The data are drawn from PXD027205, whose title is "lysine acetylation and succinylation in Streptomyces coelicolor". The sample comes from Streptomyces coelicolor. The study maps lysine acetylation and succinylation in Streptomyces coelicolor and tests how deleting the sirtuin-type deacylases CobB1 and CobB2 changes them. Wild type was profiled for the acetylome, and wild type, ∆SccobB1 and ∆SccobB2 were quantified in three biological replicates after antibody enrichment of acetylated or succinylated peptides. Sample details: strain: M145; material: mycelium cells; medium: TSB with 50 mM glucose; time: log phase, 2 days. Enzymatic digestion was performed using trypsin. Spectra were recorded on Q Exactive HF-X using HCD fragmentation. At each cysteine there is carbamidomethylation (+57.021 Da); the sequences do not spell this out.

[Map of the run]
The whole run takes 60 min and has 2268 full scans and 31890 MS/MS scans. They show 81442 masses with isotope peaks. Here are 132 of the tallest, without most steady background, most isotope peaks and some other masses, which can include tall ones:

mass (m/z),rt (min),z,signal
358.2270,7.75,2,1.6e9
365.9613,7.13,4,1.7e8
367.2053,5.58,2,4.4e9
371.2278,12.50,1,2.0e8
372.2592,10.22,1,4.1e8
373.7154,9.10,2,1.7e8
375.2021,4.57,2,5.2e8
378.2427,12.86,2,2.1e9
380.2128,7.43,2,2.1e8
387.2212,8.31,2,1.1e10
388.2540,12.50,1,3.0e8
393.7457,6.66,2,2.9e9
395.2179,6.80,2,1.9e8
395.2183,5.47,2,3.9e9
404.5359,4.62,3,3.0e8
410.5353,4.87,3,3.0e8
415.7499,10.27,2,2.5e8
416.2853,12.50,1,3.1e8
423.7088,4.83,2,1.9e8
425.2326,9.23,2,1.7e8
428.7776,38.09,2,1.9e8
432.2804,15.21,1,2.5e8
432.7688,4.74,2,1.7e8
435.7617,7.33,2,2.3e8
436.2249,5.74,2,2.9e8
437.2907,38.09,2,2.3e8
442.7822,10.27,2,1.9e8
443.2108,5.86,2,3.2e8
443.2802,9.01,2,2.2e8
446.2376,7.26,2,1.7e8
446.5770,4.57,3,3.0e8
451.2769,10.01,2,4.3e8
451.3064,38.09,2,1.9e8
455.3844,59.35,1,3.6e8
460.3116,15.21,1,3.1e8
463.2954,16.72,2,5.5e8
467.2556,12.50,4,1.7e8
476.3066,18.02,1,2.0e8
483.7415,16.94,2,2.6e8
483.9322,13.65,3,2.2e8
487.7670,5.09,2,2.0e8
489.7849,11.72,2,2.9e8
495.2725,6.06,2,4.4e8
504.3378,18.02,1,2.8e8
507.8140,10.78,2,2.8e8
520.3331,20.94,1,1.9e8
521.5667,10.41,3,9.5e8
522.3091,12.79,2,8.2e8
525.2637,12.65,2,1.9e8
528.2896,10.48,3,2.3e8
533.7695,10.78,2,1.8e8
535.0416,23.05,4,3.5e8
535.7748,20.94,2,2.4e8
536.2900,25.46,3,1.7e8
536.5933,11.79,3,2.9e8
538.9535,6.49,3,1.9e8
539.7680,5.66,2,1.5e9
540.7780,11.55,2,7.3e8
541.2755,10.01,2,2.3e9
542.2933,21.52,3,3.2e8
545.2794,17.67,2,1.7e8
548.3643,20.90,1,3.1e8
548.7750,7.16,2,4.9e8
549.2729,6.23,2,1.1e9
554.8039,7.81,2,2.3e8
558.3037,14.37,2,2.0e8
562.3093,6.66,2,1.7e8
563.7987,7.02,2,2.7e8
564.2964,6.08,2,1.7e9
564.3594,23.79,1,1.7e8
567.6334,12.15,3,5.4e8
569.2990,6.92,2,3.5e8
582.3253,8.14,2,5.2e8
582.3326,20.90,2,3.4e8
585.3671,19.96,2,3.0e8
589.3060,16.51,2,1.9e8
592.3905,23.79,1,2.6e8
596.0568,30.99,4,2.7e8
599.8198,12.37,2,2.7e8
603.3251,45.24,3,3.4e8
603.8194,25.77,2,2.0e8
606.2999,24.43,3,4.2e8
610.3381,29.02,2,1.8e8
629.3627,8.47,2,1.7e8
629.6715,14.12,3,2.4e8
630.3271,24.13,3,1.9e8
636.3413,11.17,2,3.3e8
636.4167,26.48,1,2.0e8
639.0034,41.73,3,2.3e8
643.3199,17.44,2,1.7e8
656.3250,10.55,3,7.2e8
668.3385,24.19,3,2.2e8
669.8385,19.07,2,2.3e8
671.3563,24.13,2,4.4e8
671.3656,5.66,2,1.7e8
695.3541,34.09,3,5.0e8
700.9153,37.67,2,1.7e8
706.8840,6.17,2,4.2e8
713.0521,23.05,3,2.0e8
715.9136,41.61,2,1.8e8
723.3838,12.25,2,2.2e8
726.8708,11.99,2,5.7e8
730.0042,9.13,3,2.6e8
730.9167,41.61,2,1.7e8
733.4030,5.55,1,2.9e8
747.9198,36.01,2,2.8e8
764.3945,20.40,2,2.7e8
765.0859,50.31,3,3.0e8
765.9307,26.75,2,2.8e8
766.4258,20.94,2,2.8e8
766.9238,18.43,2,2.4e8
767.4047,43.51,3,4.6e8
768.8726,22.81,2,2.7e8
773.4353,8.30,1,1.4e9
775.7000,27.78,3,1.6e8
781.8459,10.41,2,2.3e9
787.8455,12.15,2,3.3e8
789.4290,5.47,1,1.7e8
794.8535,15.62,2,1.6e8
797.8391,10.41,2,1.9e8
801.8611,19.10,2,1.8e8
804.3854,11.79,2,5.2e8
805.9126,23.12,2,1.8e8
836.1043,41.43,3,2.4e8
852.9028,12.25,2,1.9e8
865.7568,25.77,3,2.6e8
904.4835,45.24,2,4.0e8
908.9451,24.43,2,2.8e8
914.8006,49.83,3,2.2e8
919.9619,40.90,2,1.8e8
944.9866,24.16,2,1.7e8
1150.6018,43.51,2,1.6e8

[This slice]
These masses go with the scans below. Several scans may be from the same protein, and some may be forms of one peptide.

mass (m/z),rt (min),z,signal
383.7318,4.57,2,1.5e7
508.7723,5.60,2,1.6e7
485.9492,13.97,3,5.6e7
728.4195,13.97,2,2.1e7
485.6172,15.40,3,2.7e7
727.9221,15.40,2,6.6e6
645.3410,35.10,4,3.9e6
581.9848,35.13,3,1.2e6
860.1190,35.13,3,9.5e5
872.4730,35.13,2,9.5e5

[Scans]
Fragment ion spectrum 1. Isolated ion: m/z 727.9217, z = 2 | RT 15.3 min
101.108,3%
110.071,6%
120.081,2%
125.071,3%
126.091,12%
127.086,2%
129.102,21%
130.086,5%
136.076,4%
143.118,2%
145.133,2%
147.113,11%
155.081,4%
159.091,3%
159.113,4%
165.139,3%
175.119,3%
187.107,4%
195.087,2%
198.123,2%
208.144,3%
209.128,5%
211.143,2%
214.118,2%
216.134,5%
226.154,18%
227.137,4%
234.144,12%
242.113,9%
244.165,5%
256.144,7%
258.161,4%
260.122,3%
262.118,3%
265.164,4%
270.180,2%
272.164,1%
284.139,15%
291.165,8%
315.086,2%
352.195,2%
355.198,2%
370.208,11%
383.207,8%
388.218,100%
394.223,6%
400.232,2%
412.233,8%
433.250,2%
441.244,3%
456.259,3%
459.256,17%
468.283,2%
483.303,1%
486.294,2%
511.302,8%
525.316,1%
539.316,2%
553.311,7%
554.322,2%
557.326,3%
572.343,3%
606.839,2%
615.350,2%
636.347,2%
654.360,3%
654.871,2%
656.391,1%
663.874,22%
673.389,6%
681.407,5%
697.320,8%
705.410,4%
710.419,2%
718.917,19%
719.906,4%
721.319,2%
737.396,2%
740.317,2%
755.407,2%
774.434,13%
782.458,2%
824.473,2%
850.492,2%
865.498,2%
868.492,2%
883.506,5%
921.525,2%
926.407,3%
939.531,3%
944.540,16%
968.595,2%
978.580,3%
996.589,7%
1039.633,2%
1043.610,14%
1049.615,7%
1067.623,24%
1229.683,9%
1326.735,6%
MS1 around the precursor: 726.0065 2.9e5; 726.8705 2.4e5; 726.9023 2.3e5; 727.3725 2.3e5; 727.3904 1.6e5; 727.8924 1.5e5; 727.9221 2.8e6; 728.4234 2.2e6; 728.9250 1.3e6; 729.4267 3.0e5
Peak identities: y1 147.113; y2 234.144; y3 291.165; y4 388.218; y5 459.256; y6 572.343; y7 673.389; y8 774.434; y9 944.540; y10 1043.610; y11 1229.683; y11++ 615.350; y12 1326.735; y12++ 663.874; b2 226.154; b3 412.233; b4 511.302; b5 681.407; b6 782.458; b7 883.506; b8 996.589; b9 1067.623; b12++ 654.871; y1-H2O 129.102; y1-NH3 130.086; y2-H2O 216.134; y4-H2O 370.208; y5-H2O 441.244; y11-NH3++ 606.839; b2-H2O 208.144; b2-NH3 209.128; b3-H2O 394.223; b7-H2O 865.498; b7-H2O++ 433.250; b8-H2O 978.580; b9-H2O 1049.615; b9-H2O++ 525.316; a1 101.108; a8 968.595; a9 1039.633; prec-H2O++ 718.917; internal PG-CO 127.086; internal PG 155.081; internal PGS 242.113; internal PW-CO 256.144; internal VK(ac) 270.180; internal PW 284.139; internal PWV 383.207; internal WVK(ac) 456.259; internal K(ac)TTL 486.294; internal PWVK(ac) 553.311; internal PWVK(ac)T 654.360; internal PWVK(ac)TT 755.407; Imm-K(ac)-NH3 126.091; Imm-K(ac) 143.118; Imm-W 159.091
Suggested sequence: KPWVK(ac)TTLAPGSK (99%)
Source protein: Aconitate hydratase (sacA, Q7AKF3)

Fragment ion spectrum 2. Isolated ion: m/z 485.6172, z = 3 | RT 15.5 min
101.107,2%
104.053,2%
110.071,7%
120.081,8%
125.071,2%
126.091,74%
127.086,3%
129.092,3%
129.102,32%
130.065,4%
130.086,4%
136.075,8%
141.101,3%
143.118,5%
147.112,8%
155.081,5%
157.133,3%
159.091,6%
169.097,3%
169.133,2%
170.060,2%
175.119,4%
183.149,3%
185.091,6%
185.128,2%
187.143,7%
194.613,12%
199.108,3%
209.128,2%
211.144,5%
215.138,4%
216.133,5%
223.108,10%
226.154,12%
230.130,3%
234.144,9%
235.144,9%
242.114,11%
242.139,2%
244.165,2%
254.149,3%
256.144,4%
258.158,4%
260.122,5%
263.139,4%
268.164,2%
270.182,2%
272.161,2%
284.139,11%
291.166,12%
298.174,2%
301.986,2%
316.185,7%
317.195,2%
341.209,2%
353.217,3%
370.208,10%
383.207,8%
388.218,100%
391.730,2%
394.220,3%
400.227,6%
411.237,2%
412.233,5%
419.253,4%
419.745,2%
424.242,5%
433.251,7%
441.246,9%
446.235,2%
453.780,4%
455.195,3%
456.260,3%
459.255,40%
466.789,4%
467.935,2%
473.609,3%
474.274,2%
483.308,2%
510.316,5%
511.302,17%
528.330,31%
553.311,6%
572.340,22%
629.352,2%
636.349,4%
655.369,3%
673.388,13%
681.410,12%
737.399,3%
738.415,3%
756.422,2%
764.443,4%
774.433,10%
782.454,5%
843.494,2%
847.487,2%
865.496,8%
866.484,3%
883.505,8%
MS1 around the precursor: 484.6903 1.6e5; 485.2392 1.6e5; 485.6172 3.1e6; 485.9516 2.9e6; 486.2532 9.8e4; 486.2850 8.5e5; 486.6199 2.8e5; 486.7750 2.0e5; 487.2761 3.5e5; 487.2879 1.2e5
The same neutral mass as scan 1, at another charge and at about the same time. The peaks in common include scan 1's y1, y2, y3, y4, y5, y6, y7 and y8.
Peak identities: y1 147.112; y2 234.144; y3 291.166; y4 388.218; y4++ 194.613; y5 459.255; y5++ 230.130; y6 572.340; y7 673.388; y8 774.433; b2 226.154; b3 412.233; b4 511.302; b5 681.410; b5++ 341.209; b6 782.454; b6++ 391.730; b7 883.505; y1-H2O 129.102; y1-NH3 130.086; y2-H2O 216.133; y4-H2O 370.208; y5-H2O 441.246; y7-H2O 655.369; y8-H2O 756.422; b2-NH3 209.128; b3-H2O 394.220; b6-H2O 764.443; b7-H2O 865.496; b7-NH3 866.484; b7-H2O++ 433.251; a1 101.107; a4 483.308; internal PG-CO 127.086; internal AP-CO 141.101; internal PG 155.081; internal LA-CO 157.133; internal AP 169.097; internal LA 185.128; internal TL-CO 187.143; internal TL 215.138; internal PGS 242.114; internal K(ac)T-CO 244.165; internal K(ac)T-H2O 254.149; internal PW-CO 256.144; internal VK(ac) 270.182; internal K(ac)T 272.161; internal PW 284.139; internal TTL-H2O 298.174; internal TTL 316.185; internal PWV 383.207; internal WVK(ac) 456.260; internal PWVK(ac) 553.311; Imm-K(ac)-NH3 126.091; Imm-K(ac) 143.118; Imm-W 159.091
Suggested sequence: KPWVK(ac)TTLAPGSK (99%)
Source protein: Aconitate hydratase (sacA, Q7AKF3)

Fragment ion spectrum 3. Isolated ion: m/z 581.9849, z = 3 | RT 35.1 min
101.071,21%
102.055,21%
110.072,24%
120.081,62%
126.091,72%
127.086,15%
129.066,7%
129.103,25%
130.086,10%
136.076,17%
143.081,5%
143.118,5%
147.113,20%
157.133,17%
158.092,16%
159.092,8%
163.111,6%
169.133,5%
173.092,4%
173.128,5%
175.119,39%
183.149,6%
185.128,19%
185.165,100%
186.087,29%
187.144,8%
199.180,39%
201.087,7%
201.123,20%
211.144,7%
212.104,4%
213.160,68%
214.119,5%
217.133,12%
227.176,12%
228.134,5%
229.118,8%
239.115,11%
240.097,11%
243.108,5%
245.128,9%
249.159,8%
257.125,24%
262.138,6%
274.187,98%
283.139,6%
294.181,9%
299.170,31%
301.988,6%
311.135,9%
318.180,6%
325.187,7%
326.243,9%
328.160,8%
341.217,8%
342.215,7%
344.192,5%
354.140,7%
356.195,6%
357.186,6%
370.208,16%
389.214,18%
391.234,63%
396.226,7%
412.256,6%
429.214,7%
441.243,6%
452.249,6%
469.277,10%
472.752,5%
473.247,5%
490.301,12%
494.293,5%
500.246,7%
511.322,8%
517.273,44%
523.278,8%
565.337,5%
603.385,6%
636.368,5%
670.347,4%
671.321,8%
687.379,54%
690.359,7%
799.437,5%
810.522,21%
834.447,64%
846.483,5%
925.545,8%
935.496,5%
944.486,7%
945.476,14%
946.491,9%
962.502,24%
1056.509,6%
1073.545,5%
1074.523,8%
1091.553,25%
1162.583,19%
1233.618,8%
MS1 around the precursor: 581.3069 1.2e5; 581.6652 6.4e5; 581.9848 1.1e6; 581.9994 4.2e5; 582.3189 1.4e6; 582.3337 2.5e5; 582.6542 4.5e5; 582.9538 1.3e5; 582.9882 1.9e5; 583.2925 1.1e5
Peak identities: y1 175.119; y2 274.187; y3 389.214; y4 517.273; y5 687.379; y5++ 344.192; y6 834.447; y7 962.502; y8 1091.553; y9 1162.583; y10 1233.618; b2 213.160; b3 326.243; b5 511.322; y1-NH3 158.092; y4-NH3 500.246; y5-NH3 670.347; y7-H2O 944.486; y7-NH3 945.476; y7-H2O++ 472.752; y7-NH3++ 473.247; y8-H2O 1073.545; y8-NH3 1074.523; b5-NH3 494.293; b6-NH3 565.337; b7-NH3 636.368; a2 185.165; internal AA 143.081; internal LA-CO 157.133; internal AE-CO 173.092; internal LA 185.128; internal AN 186.087; internal AE 201.087; internal ANA 257.125; internal K(ac)Q 299.170; internal FK(ac) 318.180; internal ANAA 328.160; internal LANA 370.208; Imm-Q 101.071; Imm-E 102.055; Imm-F 120.081; Imm-K(ac)-NH3 126.091; Imm-K(ac) 143.118
Suggested sequence: IVLANAAEQFK(ac)QDVR (99%)
Source protein: Aconitate hydratase (sacA, Q7AKF3)

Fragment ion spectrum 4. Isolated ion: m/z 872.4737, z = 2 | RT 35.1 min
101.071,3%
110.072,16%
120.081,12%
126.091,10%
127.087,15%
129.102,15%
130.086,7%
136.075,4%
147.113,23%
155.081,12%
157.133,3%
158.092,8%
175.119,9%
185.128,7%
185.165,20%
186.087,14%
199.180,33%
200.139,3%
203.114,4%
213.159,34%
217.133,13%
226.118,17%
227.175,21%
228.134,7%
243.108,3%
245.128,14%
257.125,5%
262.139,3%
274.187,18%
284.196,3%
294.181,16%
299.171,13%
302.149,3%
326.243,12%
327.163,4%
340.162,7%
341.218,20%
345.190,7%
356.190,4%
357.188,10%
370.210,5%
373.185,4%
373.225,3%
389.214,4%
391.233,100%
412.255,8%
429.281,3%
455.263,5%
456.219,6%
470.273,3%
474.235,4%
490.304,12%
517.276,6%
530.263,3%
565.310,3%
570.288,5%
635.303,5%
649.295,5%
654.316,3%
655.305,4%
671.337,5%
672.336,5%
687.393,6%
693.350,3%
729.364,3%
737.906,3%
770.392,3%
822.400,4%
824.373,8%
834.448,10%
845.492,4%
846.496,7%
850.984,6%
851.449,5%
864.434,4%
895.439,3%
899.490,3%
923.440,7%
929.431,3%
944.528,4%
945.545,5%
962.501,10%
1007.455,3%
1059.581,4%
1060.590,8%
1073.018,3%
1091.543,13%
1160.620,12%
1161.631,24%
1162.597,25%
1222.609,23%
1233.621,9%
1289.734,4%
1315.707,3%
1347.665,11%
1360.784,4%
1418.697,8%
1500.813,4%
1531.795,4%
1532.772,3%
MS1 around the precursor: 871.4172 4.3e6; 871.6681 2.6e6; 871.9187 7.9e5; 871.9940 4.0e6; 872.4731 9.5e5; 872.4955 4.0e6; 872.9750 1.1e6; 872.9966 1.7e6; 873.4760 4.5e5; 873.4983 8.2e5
The same neutral mass as scan 3, in a different charge state and at about the same time. Recurring here: scan 3's y2, y3, y4, y6, y7, y8, y9 and y10.
Peak identities: y1 175.119; y2 274.187; y3 389.214; y4 517.276; y6 834.448; y7 962.501; y8 1091.543; y9 1162.597; y10 1233.621; y11 1347.665; y12 1418.697; y13 1531.795; b2 213.159; b3 326.243; y1-NH3 158.092; a2 185.165; internal ANA 257.125; internal VLA 284.196; internal LAN 299.171; internal LANA 370.210; Imm-Q 101.071; Imm-F 120.081; Imm-K(ac)-NH3 126.091
Suggested sequence: IVLANAAEQFK(ac)QDVR (99%)
Source protein: Aconitate hydratase (sacA, Q7AKF3)

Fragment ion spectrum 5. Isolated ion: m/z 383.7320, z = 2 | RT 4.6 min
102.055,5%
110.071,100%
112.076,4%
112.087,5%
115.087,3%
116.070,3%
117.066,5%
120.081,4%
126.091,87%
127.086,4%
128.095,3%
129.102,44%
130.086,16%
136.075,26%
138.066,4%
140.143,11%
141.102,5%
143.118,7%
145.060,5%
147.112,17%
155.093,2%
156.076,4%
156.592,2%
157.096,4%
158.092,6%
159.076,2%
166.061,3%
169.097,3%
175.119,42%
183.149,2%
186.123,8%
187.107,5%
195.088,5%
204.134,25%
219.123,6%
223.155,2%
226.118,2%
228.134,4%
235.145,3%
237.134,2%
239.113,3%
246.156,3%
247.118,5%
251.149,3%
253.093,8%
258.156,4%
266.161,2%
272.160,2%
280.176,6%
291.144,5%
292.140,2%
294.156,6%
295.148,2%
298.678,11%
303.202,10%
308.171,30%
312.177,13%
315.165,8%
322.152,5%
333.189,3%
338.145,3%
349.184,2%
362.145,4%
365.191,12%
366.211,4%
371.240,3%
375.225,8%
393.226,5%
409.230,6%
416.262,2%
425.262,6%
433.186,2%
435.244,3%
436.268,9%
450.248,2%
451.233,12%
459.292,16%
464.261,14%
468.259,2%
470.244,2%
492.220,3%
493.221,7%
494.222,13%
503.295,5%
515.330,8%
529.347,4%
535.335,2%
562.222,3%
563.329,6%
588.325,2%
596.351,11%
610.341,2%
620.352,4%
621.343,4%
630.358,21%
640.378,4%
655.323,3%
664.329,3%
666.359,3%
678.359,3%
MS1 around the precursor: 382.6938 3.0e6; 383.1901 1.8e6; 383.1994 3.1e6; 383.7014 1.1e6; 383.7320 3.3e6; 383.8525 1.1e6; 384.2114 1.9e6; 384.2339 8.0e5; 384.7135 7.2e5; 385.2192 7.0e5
Peak identities: y1 147.112; y2 204.134; y3 303.202; y5 459.292; y6 596.351; y6++ 298.678; b2 308.171; b3 365.191; b4 464.261; b5 563.329; b6 620.352; y1-H2O 129.102; y1-NH3 130.086; y2-H2O 186.123; y2-NH3 187.107; b2-NH3 291.144; a1 143.118; a2 280.176; a4 436.268; a5 535.335; internal HGV 294.156; internal HGVV 393.226; Imm-H 110.071; Imm-K(ac)-NH3 126.091
Suggested sequence: K(ac)HGVVGK (99%)
Source protein: Aconitate hydratase (sacA, Q7AKF3)

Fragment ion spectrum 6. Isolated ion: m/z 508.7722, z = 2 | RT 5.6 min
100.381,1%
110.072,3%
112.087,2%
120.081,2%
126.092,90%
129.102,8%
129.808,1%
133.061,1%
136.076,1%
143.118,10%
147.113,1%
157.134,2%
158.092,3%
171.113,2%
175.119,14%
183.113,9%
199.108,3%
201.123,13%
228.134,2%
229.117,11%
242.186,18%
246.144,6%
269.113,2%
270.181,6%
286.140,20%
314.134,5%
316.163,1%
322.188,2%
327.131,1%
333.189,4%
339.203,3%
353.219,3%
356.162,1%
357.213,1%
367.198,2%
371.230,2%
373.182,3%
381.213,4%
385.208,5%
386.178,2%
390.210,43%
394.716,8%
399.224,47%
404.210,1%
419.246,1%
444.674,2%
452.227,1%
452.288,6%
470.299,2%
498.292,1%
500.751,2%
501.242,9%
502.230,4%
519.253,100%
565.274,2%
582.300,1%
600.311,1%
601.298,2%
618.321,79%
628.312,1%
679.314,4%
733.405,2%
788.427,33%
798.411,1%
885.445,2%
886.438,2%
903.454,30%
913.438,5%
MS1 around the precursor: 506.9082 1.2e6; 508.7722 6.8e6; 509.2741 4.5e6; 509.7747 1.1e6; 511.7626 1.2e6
Peak identities: y1 175.119; y3 333.189; y4 390.210; y5 519.253; y6 618.321; y7 788.427; y7++ 394.716; y8 903.454; y8++ 452.227; b2 229.117; b3 399.224; b4 498.292; y1-NH3 158.092; y3-NH3 316.163; y4-NH3 373.182; y5-H2O 501.242; y5-NH3 502.230; y6-H2O 600.311; y6-NH3 601.298; y8-H2O 885.445; b3-H2O 381.213; a2 201.123; a3 371.230; a4 470.299; internal K(ac)V-CO 242.186; internal K(ac)V 270.181; internal DK(ac) 286.140; internal DK(ac)V 385.208; Imm-R-NH3 112.087; Imm-K(ac)-NH3 126.092; Imm-K(ac) 143.118
Suggested sequence: LDK(ac)VEGSAR (99%)
Source protein: Aconitate hydratase (sacA, Q7AKF3)

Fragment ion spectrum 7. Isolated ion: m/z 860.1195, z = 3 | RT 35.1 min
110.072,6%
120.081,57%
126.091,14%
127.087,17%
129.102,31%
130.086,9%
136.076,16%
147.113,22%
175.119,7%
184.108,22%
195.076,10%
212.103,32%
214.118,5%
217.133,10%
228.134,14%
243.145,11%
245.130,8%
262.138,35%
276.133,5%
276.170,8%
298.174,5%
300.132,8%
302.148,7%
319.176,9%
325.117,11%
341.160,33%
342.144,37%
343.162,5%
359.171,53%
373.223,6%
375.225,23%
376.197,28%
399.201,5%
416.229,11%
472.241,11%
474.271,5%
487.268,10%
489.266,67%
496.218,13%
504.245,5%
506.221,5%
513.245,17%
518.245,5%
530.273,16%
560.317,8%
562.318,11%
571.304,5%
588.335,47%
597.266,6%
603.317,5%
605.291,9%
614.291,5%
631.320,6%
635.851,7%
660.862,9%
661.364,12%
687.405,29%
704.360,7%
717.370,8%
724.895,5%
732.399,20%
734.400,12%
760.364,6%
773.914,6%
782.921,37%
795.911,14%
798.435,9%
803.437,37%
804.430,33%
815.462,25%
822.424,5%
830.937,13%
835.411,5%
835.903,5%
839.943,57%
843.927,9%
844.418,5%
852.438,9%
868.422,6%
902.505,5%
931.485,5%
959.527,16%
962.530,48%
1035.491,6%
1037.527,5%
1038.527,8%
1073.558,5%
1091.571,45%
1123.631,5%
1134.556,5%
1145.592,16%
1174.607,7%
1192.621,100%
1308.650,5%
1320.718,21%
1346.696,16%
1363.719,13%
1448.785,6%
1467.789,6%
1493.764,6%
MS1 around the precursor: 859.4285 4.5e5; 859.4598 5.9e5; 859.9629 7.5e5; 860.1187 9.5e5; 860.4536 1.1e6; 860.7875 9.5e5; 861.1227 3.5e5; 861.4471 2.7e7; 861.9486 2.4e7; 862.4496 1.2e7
Peak identities: y1 175.119; y5 560.317; y6 661.364; y7 732.399; y8 803.437; y9 902.505; y10 959.527; y12 1145.592; y13 1308.650; b10 1123.631; b10++ 562.318; b11++ 635.851; Imm-H 110.072; Imm-F 120.081; Imm-K(ac)-NH3 126.091; Imm-Y 136.076
Suggested sequence: KHGVVGK(ac)FVEFYGEGVAATSLANR (75%) / K(ac)HGVVGKFVEFYGEGVAATSLANR (15%)
Source protein: Aconitate hydratase (sacA, Q7AKF3)

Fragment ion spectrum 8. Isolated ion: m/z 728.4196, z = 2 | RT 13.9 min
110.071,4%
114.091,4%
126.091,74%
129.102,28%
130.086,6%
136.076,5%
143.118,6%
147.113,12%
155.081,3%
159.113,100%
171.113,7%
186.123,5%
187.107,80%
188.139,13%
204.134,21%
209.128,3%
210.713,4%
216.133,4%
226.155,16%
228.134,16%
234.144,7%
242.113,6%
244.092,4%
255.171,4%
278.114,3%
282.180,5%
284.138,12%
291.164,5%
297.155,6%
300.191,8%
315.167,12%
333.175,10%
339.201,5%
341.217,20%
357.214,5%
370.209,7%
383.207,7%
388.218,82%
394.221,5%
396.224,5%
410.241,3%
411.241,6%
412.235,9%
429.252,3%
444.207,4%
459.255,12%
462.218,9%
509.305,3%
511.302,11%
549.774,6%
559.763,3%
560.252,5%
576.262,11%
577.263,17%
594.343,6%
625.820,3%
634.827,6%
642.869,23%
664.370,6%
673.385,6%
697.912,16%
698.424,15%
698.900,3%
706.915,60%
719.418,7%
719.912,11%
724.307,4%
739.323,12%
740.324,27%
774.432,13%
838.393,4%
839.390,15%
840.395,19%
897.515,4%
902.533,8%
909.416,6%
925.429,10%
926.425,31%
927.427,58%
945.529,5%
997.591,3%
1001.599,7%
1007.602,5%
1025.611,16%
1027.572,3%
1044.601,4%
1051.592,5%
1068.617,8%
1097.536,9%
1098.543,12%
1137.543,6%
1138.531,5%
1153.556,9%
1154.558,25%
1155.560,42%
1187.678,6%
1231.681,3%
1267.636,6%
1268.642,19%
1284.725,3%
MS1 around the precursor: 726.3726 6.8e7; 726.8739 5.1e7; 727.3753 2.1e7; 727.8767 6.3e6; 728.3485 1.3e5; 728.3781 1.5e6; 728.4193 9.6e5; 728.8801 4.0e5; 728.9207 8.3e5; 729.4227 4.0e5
Relative to scan 2, the neutral mass is about 0.99 Da heavier. The peaks in common include scan 2's b4, y1, y2, y3, y4, y5, y7 and y8.
Peak identities: y1 147.113; y2 234.144; y3 291.164; y4 388.218; y5 459.255; y7 673.385; y8 774.432; y9 945.529; y10 1044.601; y12++ 664.370; b2 226.155; b3 412.235; b4 511.302; b9 1068.617; y1-H2O 129.102; y1-NH3 130.086; y2-H2O 216.133; y4-H2O 370.209; y10-NH3 1027.572; b2-NH3 209.128; b3-H2O 394.221; b9-NH3 1051.592; prec-H2O++ 719.418
Suggested sequence: KPWVK(carb)TTLAPGSK (85%)
Source protein: Aconitate hydratase (sacA, Q7AKF3)

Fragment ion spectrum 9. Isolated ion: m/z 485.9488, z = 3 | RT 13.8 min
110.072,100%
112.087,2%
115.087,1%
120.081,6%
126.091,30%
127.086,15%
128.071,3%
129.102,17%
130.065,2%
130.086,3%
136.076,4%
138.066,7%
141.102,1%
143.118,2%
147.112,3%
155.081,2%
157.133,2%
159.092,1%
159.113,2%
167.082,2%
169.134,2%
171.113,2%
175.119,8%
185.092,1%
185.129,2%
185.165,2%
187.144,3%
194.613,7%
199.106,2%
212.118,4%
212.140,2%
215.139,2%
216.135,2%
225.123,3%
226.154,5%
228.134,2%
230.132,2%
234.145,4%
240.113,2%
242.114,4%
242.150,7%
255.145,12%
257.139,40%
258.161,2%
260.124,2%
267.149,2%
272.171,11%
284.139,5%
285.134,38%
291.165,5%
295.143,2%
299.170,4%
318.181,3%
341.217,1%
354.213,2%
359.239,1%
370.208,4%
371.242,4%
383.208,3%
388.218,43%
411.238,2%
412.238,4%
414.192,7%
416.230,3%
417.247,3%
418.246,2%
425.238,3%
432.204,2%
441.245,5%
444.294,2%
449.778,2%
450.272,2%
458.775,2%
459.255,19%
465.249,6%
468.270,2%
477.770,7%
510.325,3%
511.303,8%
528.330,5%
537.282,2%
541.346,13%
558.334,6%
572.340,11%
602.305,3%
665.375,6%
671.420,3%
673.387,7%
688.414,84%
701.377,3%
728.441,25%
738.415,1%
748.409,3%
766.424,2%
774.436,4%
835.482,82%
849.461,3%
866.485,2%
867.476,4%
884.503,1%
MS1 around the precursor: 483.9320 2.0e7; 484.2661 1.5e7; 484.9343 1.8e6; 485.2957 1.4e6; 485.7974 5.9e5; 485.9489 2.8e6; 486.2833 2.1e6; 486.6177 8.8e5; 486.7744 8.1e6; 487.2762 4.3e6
Same neutral mass as scan 8, at another charge and at about the same time. The peaks in common include scan 8's b4, y1, y2, y3, y4, y5, y7 and y8.
Peak identities: y1 147.112; y2 234.145; y3 291.165; y4 388.218; y4++ 194.613; y5 459.255; y5++ 230.132; y6 572.340; y7 673.387; y8 774.436; b2 226.154; b3 412.238; b4 511.303; b7 884.503; y1-H2O 129.102; y1-NH3 130.086; y2-H2O 216.135; y4-H2O 370.208; y5-H2O 441.245; b5-NH3 665.375; b6-NH3 766.424; b7-H2O 866.485; b7-NH3 867.476; Imm-W 159.092
Suggested sequence: KPWVK(carb)TTLAPGSK (90%)
Source protein: Aconitate hydratase (sacA, Q7AKF3)

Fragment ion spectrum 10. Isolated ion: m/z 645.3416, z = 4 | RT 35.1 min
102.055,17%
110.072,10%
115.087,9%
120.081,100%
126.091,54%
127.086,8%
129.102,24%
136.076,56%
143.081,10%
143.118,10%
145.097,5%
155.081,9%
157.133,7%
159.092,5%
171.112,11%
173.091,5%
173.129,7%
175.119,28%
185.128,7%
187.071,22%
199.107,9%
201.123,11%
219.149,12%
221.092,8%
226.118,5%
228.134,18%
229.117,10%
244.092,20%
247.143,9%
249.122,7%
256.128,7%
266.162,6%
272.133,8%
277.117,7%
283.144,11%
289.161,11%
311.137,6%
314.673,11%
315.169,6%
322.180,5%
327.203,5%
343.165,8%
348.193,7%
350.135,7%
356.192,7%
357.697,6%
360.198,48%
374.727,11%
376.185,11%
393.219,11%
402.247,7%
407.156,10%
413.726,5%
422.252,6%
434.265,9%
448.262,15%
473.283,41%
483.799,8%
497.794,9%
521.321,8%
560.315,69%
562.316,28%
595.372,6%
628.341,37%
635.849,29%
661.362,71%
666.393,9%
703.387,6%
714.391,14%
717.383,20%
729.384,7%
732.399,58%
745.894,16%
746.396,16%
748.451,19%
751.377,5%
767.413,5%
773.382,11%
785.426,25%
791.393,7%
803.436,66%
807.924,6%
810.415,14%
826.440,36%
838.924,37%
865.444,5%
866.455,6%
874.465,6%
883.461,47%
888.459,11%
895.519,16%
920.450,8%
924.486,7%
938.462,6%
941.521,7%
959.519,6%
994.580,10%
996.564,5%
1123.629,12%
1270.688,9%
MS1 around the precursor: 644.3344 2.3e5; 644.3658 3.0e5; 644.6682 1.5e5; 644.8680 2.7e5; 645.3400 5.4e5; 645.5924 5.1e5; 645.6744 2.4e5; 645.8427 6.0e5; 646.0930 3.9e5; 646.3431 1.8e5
Peak identities: y1 175.119; y2 289.161; y3 360.198; y4 473.283; y5 560.315; y6 661.362; y7 732.399; y8 803.436; y10 959.519; b2 266.162; b4 422.252; b5 521.321; b7 748.451; b7++ 374.727; b8 895.519; b8++ 448.262; b9 994.580; b9++ 497.794; b10 1123.629; b10++ 562.316; b11 1270.688; b11++ 635.849; b12++ 717.383; b13++ 745.894; b14++ 810.415; b15++ 838.924; b16++ 888.459; y2-NH3 272.133; y6-H2O++ 322.180; y7-H2O 714.391; y7-H2O++ 357.697; y8-H2O 785.426; y8-H2O++ 393.219; y10-H2O 941.521; internal AA-CO 115.087; internal AA 143.081; internal AT-CO 145.097; internal AT-H2O 155.081; internal LA-CO 157.133; internal VA 171.112; internal AT 173.091; internal SL-CO 173.129; internal LA 185.128; internal GE 187.071; internal SL 201.123; internal FV-CO 219.149; internal YG 221.092; internal GK(ac) 228.134; internal VE 229.117; internal GEG 244.092; internal FV 247.143; internal EF-CO 249.122; internal EF 277.117; internal FY-CO 283.144; internal FY 311.137; internal VGK(ac) 327.203; internal YGE 350.135; internal FVE 376.185; internal YGEG 407.156; Imm-E 102.055; Imm-H 110.072; Imm-F 120.081; Imm-K(ac)-NH3 126.091; Imm-Y 136.076; Imm-K(ac) 143.118; b13++ isotope 746.396
Suggested sequence: KHGVVGK(ac)FVEFYGEGVAATSLANR (99%)
Source protein: Aconitate hydratase (sacA, Q7AKF3)

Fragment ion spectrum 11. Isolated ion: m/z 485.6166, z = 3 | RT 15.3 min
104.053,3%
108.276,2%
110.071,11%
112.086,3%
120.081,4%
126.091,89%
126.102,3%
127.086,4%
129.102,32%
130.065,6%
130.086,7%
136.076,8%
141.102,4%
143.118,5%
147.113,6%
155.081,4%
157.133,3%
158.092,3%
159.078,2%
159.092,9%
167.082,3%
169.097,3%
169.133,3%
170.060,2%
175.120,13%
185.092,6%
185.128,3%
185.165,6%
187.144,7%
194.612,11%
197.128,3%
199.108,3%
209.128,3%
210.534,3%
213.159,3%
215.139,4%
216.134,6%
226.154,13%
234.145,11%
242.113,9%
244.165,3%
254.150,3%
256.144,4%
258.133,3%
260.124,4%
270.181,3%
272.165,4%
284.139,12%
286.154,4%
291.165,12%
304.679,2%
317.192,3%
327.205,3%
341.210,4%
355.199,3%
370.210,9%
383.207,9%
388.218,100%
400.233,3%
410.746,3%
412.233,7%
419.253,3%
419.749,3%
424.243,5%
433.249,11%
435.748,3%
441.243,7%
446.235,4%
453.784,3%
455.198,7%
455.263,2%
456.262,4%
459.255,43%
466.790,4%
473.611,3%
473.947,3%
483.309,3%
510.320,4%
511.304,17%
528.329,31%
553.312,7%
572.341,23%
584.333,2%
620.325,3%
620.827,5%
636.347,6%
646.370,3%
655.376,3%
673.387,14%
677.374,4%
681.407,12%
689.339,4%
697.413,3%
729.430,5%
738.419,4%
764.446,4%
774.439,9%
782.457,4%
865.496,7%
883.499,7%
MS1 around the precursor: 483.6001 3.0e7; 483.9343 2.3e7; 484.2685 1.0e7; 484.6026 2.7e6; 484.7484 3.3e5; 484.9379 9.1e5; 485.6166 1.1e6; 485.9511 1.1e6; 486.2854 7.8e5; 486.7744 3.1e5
The same neutral mass as scan 1, at another charge and at about the same time. The peaks in common include that scan's y1, y2, y3, y4, y5, y6, y7 and y8.
Peak identities: y1 147.113; y2 234.145; y3 291.165; y4 388.218; y4++ 194.612; y5 459.255; y6 572.341; y7 673.387; y8 774.439; b2 226.154; b3 412.233; b4 511.304; b5 681.407; b5++ 341.210; b6 782.457; b7 883.499; y1-H2O 129.102; y1-NH3 130.086; y2-H2O 216.134; y4-H2O 370.210; y5-H2O 441.243; y7-H2O 655.376; b2-NH3 209.128; b6-H2O 764.446; b7-H2O 865.496; b7-H2O++ 433.249; a4 483.309; internal PG-CO 127.086; internal AP-CO 141.102; internal PG 155.081; internal LA-CO 157.133; internal AP 169.097; internal LA 185.128; internal TL-CO 187.144; internal TL-H2O 197.128; internal TL 215.139; internal PGS 242.113; internal PW-CO 256.144; internal VK(ac) 270.181; internal PW 284.139; internal WV 286.154; internal PWV 383.207; internal WVK(ac) 456.262; internal PWVK(ac) 553.312; Imm-K(ac)-NH3 126.091; Imm-K(ac) 143.118; Imm-W 159.092
Suggested sequence: KPWVK(ac)TTLAPGSK (99%)
Source protein: Aconitate hydratase (sacA, Q7AKF3)

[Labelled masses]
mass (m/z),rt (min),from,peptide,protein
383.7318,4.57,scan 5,K(ac)HGVVGK,sacA
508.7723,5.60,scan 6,LDK(ac)VEGSAR,sacA
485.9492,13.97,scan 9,KPWVK(carb)TTLAPGSK,sacA
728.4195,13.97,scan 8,KPWVK(carb)TTLAPGSK,sacA
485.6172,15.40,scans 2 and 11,KPWVK(ac)TTLAPGSK,sacA
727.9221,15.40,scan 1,KPWVK(ac)TTLAPGSK,sacA
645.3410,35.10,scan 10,KHGVVGK(ac)FVEFYGEGVAATSLANR,sacA
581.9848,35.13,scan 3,IVLANAAEQFK(ac)QDVR,sacA
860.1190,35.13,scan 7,KHGVVGK(ac)FVEFYGEGVAATSLANR (site uncertain),sacA
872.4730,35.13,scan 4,IVLANAAEQFK(ac)QDVR,sacA

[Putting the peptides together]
- Scans 1, 2, 3, 4, 5, 6, 7, 8, 9, 10 and 11: 5 peptides of Aconitate hydratase (sacA, Q7AKF3). These scans cover residues 24-32, 268-291, 375-389 and 472-484 of its 904 residues.